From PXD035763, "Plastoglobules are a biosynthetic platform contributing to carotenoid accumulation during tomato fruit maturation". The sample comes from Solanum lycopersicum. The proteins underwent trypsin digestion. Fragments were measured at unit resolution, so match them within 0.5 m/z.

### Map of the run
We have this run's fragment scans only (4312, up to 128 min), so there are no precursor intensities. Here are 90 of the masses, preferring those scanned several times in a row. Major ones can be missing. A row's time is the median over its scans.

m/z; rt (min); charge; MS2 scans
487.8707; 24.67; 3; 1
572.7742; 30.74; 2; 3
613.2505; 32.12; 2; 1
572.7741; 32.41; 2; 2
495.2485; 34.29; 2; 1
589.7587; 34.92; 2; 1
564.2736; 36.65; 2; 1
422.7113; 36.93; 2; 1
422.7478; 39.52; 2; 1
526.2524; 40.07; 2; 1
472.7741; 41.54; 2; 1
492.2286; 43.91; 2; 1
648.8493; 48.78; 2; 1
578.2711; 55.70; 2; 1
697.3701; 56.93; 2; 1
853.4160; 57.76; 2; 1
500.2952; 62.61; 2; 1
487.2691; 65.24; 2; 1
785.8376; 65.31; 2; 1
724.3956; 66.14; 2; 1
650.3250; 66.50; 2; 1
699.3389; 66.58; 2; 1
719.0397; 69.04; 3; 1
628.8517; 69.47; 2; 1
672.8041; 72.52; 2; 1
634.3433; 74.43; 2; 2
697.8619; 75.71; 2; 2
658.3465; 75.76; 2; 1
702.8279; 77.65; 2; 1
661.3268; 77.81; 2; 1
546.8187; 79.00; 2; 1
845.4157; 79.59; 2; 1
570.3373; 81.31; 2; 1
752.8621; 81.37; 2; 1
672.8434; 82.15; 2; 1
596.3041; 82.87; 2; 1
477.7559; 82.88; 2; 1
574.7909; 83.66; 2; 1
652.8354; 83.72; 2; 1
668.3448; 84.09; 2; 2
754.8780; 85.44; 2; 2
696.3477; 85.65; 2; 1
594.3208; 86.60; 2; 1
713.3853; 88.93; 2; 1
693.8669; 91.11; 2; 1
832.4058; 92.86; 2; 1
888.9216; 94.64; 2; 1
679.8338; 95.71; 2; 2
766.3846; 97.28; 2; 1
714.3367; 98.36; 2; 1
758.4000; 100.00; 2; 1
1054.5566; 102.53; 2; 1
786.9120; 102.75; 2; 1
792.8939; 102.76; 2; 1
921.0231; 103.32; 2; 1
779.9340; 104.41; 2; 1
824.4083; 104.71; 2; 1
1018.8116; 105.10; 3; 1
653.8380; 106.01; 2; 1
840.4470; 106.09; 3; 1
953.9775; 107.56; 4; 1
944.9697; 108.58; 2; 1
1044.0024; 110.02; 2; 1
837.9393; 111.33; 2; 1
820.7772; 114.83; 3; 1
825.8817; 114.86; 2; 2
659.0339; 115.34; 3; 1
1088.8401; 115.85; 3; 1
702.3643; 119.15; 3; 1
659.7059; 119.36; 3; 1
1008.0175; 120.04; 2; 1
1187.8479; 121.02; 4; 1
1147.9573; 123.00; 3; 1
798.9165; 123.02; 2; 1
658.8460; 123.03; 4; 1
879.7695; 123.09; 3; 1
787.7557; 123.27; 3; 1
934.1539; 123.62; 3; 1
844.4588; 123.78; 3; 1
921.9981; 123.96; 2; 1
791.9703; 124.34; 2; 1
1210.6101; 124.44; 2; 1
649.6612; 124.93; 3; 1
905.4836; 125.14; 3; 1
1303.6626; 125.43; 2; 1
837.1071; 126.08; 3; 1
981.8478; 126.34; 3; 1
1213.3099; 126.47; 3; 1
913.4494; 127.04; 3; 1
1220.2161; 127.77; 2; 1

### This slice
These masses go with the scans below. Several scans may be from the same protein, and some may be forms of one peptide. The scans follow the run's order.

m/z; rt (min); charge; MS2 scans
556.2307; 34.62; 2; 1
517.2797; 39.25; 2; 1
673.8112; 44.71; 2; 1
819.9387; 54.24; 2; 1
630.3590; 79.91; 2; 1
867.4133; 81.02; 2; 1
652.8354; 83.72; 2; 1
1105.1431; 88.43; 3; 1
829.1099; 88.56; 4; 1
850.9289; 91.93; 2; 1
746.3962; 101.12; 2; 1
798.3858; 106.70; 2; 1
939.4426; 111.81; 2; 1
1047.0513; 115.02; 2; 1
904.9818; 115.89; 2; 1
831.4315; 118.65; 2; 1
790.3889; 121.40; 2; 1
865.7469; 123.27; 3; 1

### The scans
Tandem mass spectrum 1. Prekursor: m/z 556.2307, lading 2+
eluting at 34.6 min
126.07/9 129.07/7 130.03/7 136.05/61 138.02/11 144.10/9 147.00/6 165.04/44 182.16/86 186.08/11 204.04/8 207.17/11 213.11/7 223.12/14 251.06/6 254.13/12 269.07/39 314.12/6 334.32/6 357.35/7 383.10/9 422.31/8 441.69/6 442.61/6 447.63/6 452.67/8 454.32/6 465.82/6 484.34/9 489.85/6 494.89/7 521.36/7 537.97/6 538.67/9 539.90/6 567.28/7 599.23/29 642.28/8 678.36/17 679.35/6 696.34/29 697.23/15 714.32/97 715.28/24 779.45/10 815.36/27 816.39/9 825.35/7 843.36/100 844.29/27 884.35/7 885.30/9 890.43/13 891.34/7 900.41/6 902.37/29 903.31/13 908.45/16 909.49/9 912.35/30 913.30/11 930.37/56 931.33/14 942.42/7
Peptide candidates:
* RPETDDESY - firm, 99%
Marked peaks: 182.16 (y1), 269.07 (y2), 254.13 (b2), 383.10 (b3), 484.34 (b4), 599.23 (b5), 714.32 (b6), 843.36 (b7), 422.31 (b7^2+), 930.37 (b8), 165.04 (y1-17), 251.06 (y2-18), 696.34 (b6-18), 825.35 (b7-18), 912.35 (b8-18), 129.07 (a1), 815.36 (a7), 902.37 (a8), 136.05 (Y immonium), 715.28 (b6 isotope), 844.29 (b7 isotope), 931.33 (b8 isotope)

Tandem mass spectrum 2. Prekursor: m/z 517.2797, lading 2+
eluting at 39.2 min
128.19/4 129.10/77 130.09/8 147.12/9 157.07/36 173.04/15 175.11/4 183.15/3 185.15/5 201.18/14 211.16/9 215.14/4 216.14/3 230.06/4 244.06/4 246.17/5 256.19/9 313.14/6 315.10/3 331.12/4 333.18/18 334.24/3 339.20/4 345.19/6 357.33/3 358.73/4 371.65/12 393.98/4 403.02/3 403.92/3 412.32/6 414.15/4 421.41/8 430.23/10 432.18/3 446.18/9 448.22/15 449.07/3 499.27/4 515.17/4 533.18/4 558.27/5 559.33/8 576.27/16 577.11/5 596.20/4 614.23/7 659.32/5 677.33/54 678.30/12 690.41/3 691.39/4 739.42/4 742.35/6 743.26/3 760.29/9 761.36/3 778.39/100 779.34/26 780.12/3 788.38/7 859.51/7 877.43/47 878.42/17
Peptide candidates:
* GVVTTQDSVK - firm, 99%
Marked peaks: 147.12 (y1), 246.17 (y2), 333.18 (y3), 448.22 (y4), 576.27 (y5), 677.33 (y6), 778.39 (y7), 877.43 (y8), 157.07 (b2), 256.19 (b3), 357.33 (b4), 788.38 (b8), 559.33 (y5-17), 659.32 (y6-18), 129.10 (a2), 760.29 (y7-18 or a8), 449.07 (y4 isotope), 577.11 (y5 isotope), 678.30 (y6 isotope), 779.34 (y7 isotope), 878.42 (y8 isotope)

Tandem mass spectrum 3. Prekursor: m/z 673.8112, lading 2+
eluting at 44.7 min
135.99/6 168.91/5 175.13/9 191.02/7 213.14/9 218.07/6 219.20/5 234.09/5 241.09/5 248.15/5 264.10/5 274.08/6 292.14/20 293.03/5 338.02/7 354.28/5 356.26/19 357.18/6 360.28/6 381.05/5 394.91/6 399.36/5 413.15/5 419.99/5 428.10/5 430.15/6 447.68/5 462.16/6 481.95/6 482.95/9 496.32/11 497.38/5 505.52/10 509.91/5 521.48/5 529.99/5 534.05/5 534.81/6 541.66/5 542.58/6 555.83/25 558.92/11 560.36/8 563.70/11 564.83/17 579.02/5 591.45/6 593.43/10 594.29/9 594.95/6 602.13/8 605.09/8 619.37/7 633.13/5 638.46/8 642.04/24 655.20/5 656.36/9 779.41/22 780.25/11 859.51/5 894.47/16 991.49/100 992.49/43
Peptide candidates:
* M[Oxidation]AHPDGEYAIAR - firm, 99%
Marked peaks: 175.13 (y1), 593.43 (y5), 779.41 (y7), 894.47 (y8), 991.49 (y9), 496.32 (y9^2+), 564.83 (y10^2+), 356.26 (b3), 555.83 (y10-18^2+), 191.02 (a2), 357.18 (b3 isotope), 780.25 (y7 isotope), 992.49 (y9 isotope)

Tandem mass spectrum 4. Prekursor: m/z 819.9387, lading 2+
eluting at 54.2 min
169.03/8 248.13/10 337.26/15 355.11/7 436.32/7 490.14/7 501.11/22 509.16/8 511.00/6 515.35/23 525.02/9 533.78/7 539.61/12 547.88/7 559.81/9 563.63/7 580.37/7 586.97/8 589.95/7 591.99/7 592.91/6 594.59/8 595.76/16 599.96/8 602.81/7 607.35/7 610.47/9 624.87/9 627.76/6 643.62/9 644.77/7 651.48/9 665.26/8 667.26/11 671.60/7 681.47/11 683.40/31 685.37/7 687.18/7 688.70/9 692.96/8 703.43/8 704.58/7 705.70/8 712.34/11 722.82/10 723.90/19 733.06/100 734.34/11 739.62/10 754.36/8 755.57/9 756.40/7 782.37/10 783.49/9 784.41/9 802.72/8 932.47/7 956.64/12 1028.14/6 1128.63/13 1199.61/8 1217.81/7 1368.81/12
Peptide candidates:
* SSPPAATATTAPAPAVTK - firm, 99%
Marked peaks: 248.13 (y2), 515.35 (y5), 754.36 (y8), 956.64 (y10), 1128.63 (y12), 1199.61 (y13), 733.06 (y16^2+), 784.41 (b9), 723.90 (y16-18^2+), 665.26 (b8-18), 683.40 (y7 or b8)

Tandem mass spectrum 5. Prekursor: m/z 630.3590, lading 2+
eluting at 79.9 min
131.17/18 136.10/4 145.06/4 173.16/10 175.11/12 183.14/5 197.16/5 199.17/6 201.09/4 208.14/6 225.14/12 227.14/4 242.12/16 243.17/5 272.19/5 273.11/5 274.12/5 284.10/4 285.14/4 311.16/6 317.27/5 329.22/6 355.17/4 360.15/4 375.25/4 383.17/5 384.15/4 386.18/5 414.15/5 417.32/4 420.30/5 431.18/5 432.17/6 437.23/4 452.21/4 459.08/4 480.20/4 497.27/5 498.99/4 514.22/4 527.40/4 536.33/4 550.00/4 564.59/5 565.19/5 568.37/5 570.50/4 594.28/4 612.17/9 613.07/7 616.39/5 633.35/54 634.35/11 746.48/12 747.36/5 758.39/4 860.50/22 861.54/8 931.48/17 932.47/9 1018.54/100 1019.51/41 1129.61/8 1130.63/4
Peptide candidates:
* LQSANLPVYVR - firm, 99%
Marked peaks: 175.11 (y1), 274.12 (y2), 437.23 (y3), 536.33 (y4), 633.35 (y5), 317.27 (y5^2+), 746.48 (y6), 860.50 (y7), 931.48 (y8), 1018.54 (y9), 242.12 (b2), 329.22 (b3), 514.22 (b5), 420.30 (y3-17), 616.39 (y5-17), 1129.61 (y10-17), 225.14 (b2-17), 311.16 (b3-18), 383.17 (b4-17), 497.27 (b5-17), 136.10 (Y immonium), 634.35 (y5 isotope), 747.36 (y6 isotope), 861.54 (y7 isotope), 932.47 (y8 isotope), 1019.51 (y9 isotope), 1130.63 (y10-17 isotope)

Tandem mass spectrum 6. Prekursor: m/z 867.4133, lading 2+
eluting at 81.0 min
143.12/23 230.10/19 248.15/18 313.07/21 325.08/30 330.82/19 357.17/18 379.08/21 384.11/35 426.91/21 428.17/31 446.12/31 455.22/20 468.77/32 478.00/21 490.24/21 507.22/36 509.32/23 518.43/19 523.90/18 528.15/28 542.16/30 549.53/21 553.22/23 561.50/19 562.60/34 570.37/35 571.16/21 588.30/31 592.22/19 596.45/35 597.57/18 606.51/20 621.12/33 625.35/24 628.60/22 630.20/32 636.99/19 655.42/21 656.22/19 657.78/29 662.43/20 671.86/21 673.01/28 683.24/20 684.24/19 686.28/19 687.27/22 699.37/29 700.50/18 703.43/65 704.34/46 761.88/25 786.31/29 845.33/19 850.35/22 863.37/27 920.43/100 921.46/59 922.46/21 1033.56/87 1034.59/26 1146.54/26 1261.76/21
Peptide candidates:
* AASDGADIIGC[Carbamidomethyl]PVQMTK - firm, 99%
Marked peaks: 248.15 (y2), 379.08 (y3), 507.22 (y4), 703.43 (y6), 863.37 (y7), 920.43 (y8), 1033.56 (y9), 1146.54 (y10), 1261.76 (y11), 143.12 (b2), 230.10 (b3), 588.30 (b7), 490.24 (y4-17), 384.11 (b5-18), 455.22 (b6-18), 683.24 (b8-18), 921.46 (y8 isotope), 1034.59 (y9 isotope)

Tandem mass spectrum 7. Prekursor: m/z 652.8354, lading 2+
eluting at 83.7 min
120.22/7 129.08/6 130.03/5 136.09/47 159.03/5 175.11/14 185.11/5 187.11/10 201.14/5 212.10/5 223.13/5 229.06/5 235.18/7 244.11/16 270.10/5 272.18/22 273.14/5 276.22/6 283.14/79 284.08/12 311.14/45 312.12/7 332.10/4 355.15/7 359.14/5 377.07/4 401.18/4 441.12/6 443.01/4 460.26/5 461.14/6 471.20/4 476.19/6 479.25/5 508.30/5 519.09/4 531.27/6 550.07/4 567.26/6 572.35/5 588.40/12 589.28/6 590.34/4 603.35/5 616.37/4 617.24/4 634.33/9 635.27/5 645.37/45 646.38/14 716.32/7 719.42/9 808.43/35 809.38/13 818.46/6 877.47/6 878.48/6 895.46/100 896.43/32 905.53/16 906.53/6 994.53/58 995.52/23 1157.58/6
Peptide candidates:
* FYVSYGGAALTR - firm, 99%
Marked peaks: 175.11 (y1), 276.22 (y2), 460.26 (y4), 531.27 (y5), 588.40 (y6), 645.37 (y7), 808.43 (y8), 895.46 (y9), 994.53 (y10), 1157.58 (y11), 311.14 (b2), 877.47 (y9-18), 878.48 (y9-17), 479.25 (b4-18), 283.14 (a2), 136.09 (Y immonium), 646.38 (y7 isotope), 809.38 (y8 isotope), 896.43 (y9 isotope), 995.52 (y10 isotope)

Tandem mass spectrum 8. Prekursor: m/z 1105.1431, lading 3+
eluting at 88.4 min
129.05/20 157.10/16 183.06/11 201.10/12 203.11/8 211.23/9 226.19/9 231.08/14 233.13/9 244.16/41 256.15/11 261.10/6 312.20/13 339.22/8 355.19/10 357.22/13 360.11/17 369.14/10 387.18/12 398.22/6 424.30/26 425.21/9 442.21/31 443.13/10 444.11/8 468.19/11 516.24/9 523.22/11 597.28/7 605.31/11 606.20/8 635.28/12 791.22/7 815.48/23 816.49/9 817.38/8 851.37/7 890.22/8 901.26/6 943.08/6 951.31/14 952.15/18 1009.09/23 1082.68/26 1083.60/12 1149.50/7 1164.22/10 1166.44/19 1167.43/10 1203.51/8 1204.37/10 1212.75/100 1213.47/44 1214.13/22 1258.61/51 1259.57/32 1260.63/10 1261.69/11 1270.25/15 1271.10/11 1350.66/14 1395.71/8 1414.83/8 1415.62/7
Peptide candidates:
* GVVTEEC[Carbamidomethyl]DPYFDTTGC[Carbamidomethyl]SHPGC[Carbamidomethyl]EPLYPTPK - firm, 99%
Marked peaks: 244.16 (y2), 442.21 (y4), 605.31 (y5), 815.48 (y7), 1258.61 (y11), 1395.71 (y12), 901.26 (y16^2+), 1009.09 (y18^2+), 1082.68 (y19^2+), 1164.22 (y20^2+), 1212.75 (y21^2+), 1270.25 (y22^2+), 1414.83 (y24^2+), 157.10 (b2), 256.15 (b3), 357.22 (b4), 890.22 (b8), 226.19 (y2-18), 424.30 (y4-18), 1203.51 (y21-18^2+), 339.22 (b4-18), 468.19 (b5-18), 597.28 (b6-18), 443.13 (y4 isotope), 816.49 (y7 isotope), 1259.57 (y11 isotope)

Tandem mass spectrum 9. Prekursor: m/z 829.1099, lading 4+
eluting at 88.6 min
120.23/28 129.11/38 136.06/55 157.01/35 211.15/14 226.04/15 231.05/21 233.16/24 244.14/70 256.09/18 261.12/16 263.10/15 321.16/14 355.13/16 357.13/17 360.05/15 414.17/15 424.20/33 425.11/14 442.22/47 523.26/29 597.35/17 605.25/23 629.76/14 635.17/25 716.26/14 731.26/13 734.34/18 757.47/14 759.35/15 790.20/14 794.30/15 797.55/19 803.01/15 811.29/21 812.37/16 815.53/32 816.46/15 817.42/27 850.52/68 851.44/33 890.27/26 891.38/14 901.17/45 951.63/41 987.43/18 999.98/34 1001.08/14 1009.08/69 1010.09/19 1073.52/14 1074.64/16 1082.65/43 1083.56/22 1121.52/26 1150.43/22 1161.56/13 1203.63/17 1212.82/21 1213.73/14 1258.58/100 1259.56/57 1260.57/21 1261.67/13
The same neutral mass as scan 8, in a different charge state and at about the same time. The peaks in common include that scan's y4, y5, y7, y11, y16^2+, y18^2+, y19^2+ and y21^2+.
Peptide candidates:
* GVVTEEC[Carbamidomethyl]DPYFDTTGC[Carbamidomethyl]SHPGC[Carbamidomethyl]EPLYPTPK - firm, 99%
Marked peaks: 244.14 (y2), 442.22 (y4), 605.25 (y5), 815.53 (y7), 1161.56 (y10), 1258.58 (y11), 629.76 (y11^2+), 850.52 (y15^2+), 901.17 (y16^2+), 951.63 (y17^2+), 1009.08 (y18^2+), 1082.65 (y19^2+), 1212.82 (y21^2+), 157.01 (b2), 256.09 (b3), 357.13 (b4), 890.27 (b8), 987.43 (b9), 1150.43 (b10), 424.20 (y4-18), 1073.52 (y19-18^2+), 1203.63 (y21-18^2+), 129.11 (a2 or y1-18), 136.06 (Y immonium), 816.46 (y7 isotope), 891.38 (b8 isotope), 1259.56 (y11 isotope)

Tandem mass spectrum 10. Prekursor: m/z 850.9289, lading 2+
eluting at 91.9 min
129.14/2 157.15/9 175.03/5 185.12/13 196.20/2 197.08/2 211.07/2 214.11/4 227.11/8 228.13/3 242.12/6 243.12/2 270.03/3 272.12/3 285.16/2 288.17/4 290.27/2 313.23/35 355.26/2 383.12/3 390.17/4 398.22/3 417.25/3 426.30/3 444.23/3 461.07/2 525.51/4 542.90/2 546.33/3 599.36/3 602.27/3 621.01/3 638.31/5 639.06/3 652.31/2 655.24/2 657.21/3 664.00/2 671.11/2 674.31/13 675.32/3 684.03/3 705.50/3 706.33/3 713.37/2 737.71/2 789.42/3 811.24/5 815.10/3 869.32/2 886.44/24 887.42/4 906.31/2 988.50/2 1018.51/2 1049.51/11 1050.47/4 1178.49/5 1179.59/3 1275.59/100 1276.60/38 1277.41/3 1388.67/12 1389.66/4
Peptide candidates:
* ALQLPEYPDQEELR - firm, 99%
Marked peaks: 175.03 (y1), 288.17 (y2), 417.25 (y3), 546.33 (y4), 674.31 (y5), 789.42 (y6), 886.44 (y7), 1049.51 (y8), 1178.49 (y9), 1275.59 (y10), 638.31 (y10^2+), 1388.67 (y11), 185.12 (b2), 313.23 (b3), 426.30 (b4), 652.31 (b6), 869.32 (y7-17), 285.16 (a3), 398.22 (a4), 157.15 (a2 or y1-18), 675.32 (y5 isotope), 887.42 (y7 isotope), 1050.47 (y8 isotope), 1179.59 (y9 isotope), 1276.60 (y10 isotope), 1389.66 (y11 isotope)

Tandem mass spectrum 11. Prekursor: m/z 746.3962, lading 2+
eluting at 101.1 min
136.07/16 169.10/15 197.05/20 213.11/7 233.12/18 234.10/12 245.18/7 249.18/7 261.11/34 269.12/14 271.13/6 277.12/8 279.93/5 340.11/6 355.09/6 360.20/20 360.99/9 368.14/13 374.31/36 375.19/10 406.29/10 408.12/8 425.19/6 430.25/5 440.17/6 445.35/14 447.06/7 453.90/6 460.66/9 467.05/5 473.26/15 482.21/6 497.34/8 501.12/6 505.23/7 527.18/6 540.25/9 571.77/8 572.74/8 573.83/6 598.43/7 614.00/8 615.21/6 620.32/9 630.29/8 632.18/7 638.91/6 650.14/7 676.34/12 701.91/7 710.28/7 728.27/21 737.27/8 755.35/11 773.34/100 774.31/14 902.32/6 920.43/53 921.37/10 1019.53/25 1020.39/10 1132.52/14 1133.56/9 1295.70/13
Peptide candidates:
* VPYIVFPGNVGDSK - firm, 99%
Marked peaks: 234.10 (y2), 406.29 (y4), 505.23 (y5), 676.34 (y7), 773.34 (y8), 920.43 (y9), 460.66 (y9^2+), 1019.53 (y10), 1132.52 (y11), 1295.70 (y12), 197.05 (b2), 360.20 (b3), 473.26 (b4), 755.35 (y8-18), 169.10 (a2), 445.35 (a4), 136.07 (Y immonium), 774.31 (y8 isotope), 921.37 (y9 isotope), 1020.39 (y10 isotope), 1133.56 (y11 isotope)

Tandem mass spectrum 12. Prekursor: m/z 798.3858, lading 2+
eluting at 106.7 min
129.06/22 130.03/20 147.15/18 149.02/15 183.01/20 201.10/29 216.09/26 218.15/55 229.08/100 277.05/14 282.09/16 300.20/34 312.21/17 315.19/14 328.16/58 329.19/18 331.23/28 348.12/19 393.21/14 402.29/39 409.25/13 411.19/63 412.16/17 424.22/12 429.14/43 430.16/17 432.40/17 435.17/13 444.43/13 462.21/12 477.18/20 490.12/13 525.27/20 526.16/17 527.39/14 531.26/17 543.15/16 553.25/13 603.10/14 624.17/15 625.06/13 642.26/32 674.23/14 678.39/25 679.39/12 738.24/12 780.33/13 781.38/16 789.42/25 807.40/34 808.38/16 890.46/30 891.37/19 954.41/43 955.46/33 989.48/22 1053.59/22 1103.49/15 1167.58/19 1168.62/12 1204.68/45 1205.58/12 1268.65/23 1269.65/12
Peptide candidates:
* [Acetyl]-GEVTNVM[Oxidation]EFEAIAK - firm, 99%
Marked peaks: 147.15 (y1), 218.15 (y2), 331.23 (y3), 402.29 (y4), 531.26 (y5), 678.39 (y6), 807.40 (y7), 954.41 (y8), 1053.59 (y9), 1167.58 (y10), 1268.65 (y11), 229.08 (b2), 328.16 (b3), 429.14 (b4), 543.15 (b5), 642.26 (b6), 129.06 (y1-18), 411.19 (b4-18), 525.27 (b5-18), 300.20 (a3), 201.10 (a2 or y2-17), 412.16 (b4-18 isotope), 430.16 (b4 isotope), 679.39 (y6 isotope), 808.38 (y7 isotope), 955.46 (y8 isotope), 1168.62 (y10 isotope), 1269.65 (y11 isotope)

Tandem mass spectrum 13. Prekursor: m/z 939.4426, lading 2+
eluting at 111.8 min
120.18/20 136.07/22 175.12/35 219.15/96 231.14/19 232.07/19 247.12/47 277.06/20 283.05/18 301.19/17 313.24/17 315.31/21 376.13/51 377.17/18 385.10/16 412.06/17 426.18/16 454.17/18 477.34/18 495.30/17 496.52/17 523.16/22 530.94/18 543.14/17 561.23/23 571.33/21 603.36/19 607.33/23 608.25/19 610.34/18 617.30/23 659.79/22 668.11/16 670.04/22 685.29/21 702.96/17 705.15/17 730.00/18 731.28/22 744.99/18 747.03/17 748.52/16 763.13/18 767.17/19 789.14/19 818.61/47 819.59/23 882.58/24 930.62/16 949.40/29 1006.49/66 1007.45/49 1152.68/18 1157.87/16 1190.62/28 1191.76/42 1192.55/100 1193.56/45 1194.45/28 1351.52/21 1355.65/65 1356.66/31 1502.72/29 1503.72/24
Peptide candidates:
* FVEFYGEGMSGLSLADR - firm, 99%
Marked peaks: 175.12 (y1), 561.23 (y5), 731.28 (y7), 818.61 (y8), 949.40 (y9), 1006.49 (y10), 1192.55 (y12), 1355.65 (y13), 1502.72 (y14), 247.12 (b2), 376.13 (b3), 523.16 (b4), 219.15 (a2), 930.62 (precursor-18^2+), 136.07 (Y immonium), 377.17 (b3 isotope), 819.59 (y8 isotope), 1007.45 (y10 isotope), 1193.56 (y12 isotope), 1356.66 (y13 isotope), 1503.72 (y14 isotope)

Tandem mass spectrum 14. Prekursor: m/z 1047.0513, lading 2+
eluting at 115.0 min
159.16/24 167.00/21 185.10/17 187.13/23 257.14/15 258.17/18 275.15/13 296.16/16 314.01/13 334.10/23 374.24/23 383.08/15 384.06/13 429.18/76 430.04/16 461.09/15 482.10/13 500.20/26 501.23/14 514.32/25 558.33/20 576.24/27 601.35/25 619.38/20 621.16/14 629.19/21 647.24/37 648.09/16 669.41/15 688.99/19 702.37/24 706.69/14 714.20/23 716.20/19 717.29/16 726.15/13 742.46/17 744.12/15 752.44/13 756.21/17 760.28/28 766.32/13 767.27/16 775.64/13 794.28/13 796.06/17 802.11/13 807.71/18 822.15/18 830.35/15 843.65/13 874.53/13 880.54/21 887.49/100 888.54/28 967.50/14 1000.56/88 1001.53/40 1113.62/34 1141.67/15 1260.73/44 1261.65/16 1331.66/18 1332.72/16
Peptide candidates:
* SVFPSEDAFIIGQTNIVQK - firm, 99%
Marked peaks: 275.15 (y2), 374.24 (y3), 601.35 (y5), 702.37 (y6), 830.35 (y7), 887.49 (y8), 1000.56 (y9), 1113.62 (y10), 1260.73 (y11), 1331.66 (y12), 880.54 (y16^2+), 187.13 (b2), 334.10 (b3), 647.24 (b6), 257.14 (y2-18), 258.17 (y2-17), 500.20 (b5-18), 629.19 (b6-18), 159.16 (a2), 619.38 (a6), 648.09 (b6 isotope), 888.54 (y8 isotope), 1001.53 (y9 isotope), 1261.65 (y11 isotope), 1332.72 (y12 isotope)

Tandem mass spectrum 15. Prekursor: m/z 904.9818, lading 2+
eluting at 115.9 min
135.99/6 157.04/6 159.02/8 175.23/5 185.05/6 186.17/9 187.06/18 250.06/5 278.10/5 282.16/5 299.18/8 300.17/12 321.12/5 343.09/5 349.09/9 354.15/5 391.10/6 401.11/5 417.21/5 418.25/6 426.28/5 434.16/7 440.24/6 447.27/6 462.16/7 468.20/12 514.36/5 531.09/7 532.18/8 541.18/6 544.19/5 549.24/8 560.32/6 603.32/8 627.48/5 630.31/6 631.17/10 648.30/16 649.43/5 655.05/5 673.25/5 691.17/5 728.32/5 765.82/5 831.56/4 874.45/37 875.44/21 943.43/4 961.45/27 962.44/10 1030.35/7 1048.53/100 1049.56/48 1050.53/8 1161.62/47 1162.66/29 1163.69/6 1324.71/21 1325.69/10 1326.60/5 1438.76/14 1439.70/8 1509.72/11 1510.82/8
Peptide candidates:
* SVIANYISSPEVNFLR - firm, 99%
Marked peaks: 175.23 (y1), 549.24 (y4), 874.45 (y7), 961.45 (y8), 1048.53 (y9), 1161.62 (y10), 1324.71 (y11), 1438.76 (y12), 1509.72 (y13), 187.06 (b2), 300.17 (b3), 157.04 (y1-18), 417.21 (y3-18), 418.25 (y3-17), 532.18 (y4-17), 943.43 (y8-18), 282.16 (b3-18), 354.15 (b4-17), 468.20 (b5-17), 631.17 (b6-17), 159.02 (a2), 648.30 (b6 or y5), 135.99 (Y immonium), 875.44 (y7 isotope), 962.44 (y8 isotope), 1049.56 (y9 isotope), 1162.66 (y10 isotope), 1325.69 (y11 isotope), 1439.70 (y12 isotope), 1510.82 (y13 isotope)

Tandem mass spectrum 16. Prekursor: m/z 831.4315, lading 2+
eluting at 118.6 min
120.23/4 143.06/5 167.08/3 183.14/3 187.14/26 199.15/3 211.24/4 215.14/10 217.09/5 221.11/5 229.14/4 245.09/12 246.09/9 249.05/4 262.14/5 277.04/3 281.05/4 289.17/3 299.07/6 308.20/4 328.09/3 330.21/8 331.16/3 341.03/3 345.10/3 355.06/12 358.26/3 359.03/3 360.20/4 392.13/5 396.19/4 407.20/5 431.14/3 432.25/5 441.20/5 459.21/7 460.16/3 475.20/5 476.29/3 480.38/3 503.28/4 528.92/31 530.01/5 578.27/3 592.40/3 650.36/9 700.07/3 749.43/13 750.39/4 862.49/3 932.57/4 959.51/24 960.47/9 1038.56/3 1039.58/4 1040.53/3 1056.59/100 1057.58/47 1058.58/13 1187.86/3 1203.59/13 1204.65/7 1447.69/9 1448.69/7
Peptide candidates:
* TIDEFPPIVFAGEAR - firm, 99%
Marked peaks: 432.25 (y4), 503.28 (y5), 650.36 (y6), 749.43 (y7), 862.49 (y8), 959.51 (y9), 480.38 (y9^2+), 1056.59 (y10), 528.92 (y10^2+), 1203.59 (y11), 1447.69 (y13), 215.14 (b2), 330.21 (b3), 459.21 (b4), 229.14 (y2-17), 358.26 (y3-17), 1038.56 (y10-18), 1039.58 (y10-17), 441.20 (b4-18), 187.14 (a2), 431.14 (a4), 578.27 (a5), 460.16 (b4 isotope), 750.39 (y7 isotope), 960.47 (y9 isotope), 1040.53 (y10-17 isotope), 1057.58 (y10 isotope), 1204.65 (y11 isotope), 1448.69 (y13 isotope)

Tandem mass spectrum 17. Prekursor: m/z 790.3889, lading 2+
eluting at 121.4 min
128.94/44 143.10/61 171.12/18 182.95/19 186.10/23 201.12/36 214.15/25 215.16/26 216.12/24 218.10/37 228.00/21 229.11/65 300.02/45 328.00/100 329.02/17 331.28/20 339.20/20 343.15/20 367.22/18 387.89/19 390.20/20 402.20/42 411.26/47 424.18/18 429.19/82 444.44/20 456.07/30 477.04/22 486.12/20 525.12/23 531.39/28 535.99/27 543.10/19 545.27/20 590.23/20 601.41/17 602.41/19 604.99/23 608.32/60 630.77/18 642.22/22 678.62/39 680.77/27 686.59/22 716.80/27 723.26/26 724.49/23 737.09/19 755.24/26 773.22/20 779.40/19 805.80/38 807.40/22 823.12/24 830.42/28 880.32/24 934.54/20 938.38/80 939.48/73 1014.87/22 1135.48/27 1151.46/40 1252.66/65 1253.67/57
Against scan 12, the neutral mass is about 15.99 Da lighter. The peaks in common include that scan's b5, b6, y2, y3, y4, y5, y6 and y7. Shifted by that mass: that scan's y8 to 938.38, y10 to 1151.46, y11 to 1252.66.
Peptide candidates:
* [Acetyl]-GEVTNVMEFEAIAK - firm, 99%
Marked peaks: 218.10 (y2), 331.28 (y3), 402.20 (y4), 531.39 (y5), 678.62 (y6), 807.40 (y7), 938.38 (y8), 1151.46 (y10), 1252.66 (y11), 229.11 (b2), 328.00 (b3), 429.19 (b4), 543.10 (b5), 642.22 (b6), 773.22 (b7), 128.94 (y1-18), 411.26 (b4-18), 525.12 (b5-18), 755.24 (b7-18), 201.12 (a2), 300.02 (a3), 1253.67 (y11 isotope)

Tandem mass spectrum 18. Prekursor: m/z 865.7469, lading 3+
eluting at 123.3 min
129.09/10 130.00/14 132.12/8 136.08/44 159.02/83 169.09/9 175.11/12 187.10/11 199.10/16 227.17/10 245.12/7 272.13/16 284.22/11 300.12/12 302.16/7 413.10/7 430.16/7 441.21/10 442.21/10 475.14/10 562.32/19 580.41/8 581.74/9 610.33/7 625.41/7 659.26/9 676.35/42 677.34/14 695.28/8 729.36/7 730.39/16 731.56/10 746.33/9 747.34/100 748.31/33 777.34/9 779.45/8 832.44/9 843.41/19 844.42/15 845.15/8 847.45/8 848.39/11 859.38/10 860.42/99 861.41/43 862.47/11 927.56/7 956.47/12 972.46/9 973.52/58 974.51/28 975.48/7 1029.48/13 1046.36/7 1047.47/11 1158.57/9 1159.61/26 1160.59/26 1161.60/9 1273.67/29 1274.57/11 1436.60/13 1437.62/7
Peptide candidates:
* LIGWGTSEQGEDYWLIANSWNR - firm, 99%
Marked peaks: 175.11 (y1), 475.14 (y3), 562.32 (y4), 676.35 (y5), 747.34 (y6), 860.42 (y7), 973.52 (y8), 1159.61 (y9), 227.17 (b2), 284.22 (b3), 972.46 (b9), 1029.48 (b10), 1158.57 (b11), 1273.67 (b12), 1436.60 (b13), 272.13 (y2-17), 659.26 (y5-17), 729.36 (y6-18), 730.39 (y6-17), 843.41 (y7-17), 956.47 (y8-17), 610.33 (b6-18), 859.38 (b15-18^2+), 199.10 (a2), 136.08 (Y immonium), 159.02 (W immonium), 677.34 (y5 isotope), 748.31 (y6 isotope), 861.41 (y7 isotope), 974.51 (y8 isotope), 1274.57 (b12 isotope)

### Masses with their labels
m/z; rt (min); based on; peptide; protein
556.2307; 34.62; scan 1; RPETDDESY; ACT domain-containing protein ACR (A0A3Q7IPW3)
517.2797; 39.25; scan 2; GVVTTQDSVK; ACT domain-containing protein ACR (A0A3Q7IPW3)
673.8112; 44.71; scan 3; M[Oxidation]AHPDGEYAIAR; GLO2
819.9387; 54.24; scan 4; SSPPAATATTAPAPAVTK; Phospho-2-dehydro-3-deoxyheptonate aldolase 2, chloroplastic (P37216)
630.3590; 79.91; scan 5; LQSANLPVYVR; glycerophosphodiester phosphodiesterase (A0A3Q7HFP1)
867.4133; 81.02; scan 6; AASDGADIIGC[Carbamidomethyl]PVQMTK; glycerophosphodiester phosphodiesterase (A0A3Q7HFP1)
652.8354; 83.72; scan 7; FYVSYGGAALTR; ACT domain-containing protein ACR (A0A3Q7IPW3)
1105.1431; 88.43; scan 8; GVVTEEC[Carbamidomethyl]DPYFDTTGC[Carbamidomethyl]SHPGC[Carbamidomethyl]EPLYPTPK; Peptidase C1A papain C-terminal domain-containing protein (A0A3Q7F1S0)
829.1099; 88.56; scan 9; GVVTEEC[Carbamidomethyl]DPYFDTTGC[Carbamidomethyl]SHPGC[Carbamidomethyl]EPLYPTPK; Peptidase C1A papain C-terminal domain-containing protein (A0A3Q7F1S0)
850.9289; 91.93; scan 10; ALQLPEYPDQEELR; Phospho-2-dehydro-3-deoxyheptonate aldolase 2, chloroplastic (P37216)
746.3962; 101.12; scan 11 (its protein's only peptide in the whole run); VPYIVFPGNVGDSK; L-threonate dehydrogenase (A0A3Q7FSK2) (rests on one peptide)
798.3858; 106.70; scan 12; [Acetyl]-GEVTNVM[Oxidation]EFEAIAK; GLO2
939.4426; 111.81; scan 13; FVEFYGEGMSGLSLADR; Aconitate hydratase (A0A3Q7HBK4)
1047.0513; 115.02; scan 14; SVFPSEDAFIIGQTNIVQK; glycerophosphodiester phosphodiesterase (A0A3Q7HFP1)
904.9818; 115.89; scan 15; SVIANYISSPEVNFLR; glycerophosphodiester phosphodiesterase (A0A3Q7HFP1)
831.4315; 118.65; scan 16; TIDEFPPIVFAGEAR; Phospho-2-dehydro-3-deoxyheptonate aldolase 2, chloroplastic (P37216)
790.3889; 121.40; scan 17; [Acetyl]-GEVTNVMEFEAIAK; GLO2
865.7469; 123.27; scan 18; LIGWGTSEQGEDYWLIANSWNR; Peptidase C1A papain C-terminal domain-containing protein (A0A3Q7F1S0)

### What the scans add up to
- Scans 1, 2 and 7: 3 peptides of ACT domain-containing protein ACR (LOC101267668, A0A3Q7IPW3). These scans cover residues 128-137, 256-267 and 283-291 of its 291 residues.
- Scans 3, 12 and 17: 2 peptides of (S)-2-hydroxy-acid oxidase (GLO2, A0A3Q7IAU4). These scans cover residues 2-15 and 84-95 of its 371 residues.
- Scans 4, 10 and 16: 3 peptides of Phospho-2-dehydro-3-deoxyheptonate aldolase 2, chloroplastic (P37216). These scans cover residues 69-86, 99-112 and 117-131 of its 541 residues.
- Scans 5, 6, 14 and 15: 4 peptides of glycerophosphodiester phosphodiesterase (LOC101262834, A0A3Q7HFP1). These scans cover residues 195-210, 379-395 and 580-609 of its 753 residues.
- Scans 8, 9 and 18: 2 peptides of Peptidase C1A papain C-terminal domain-containing protein (A0A3Q7F1S0). These scans cover residues 203-231 and 306-327 of its 373 residues.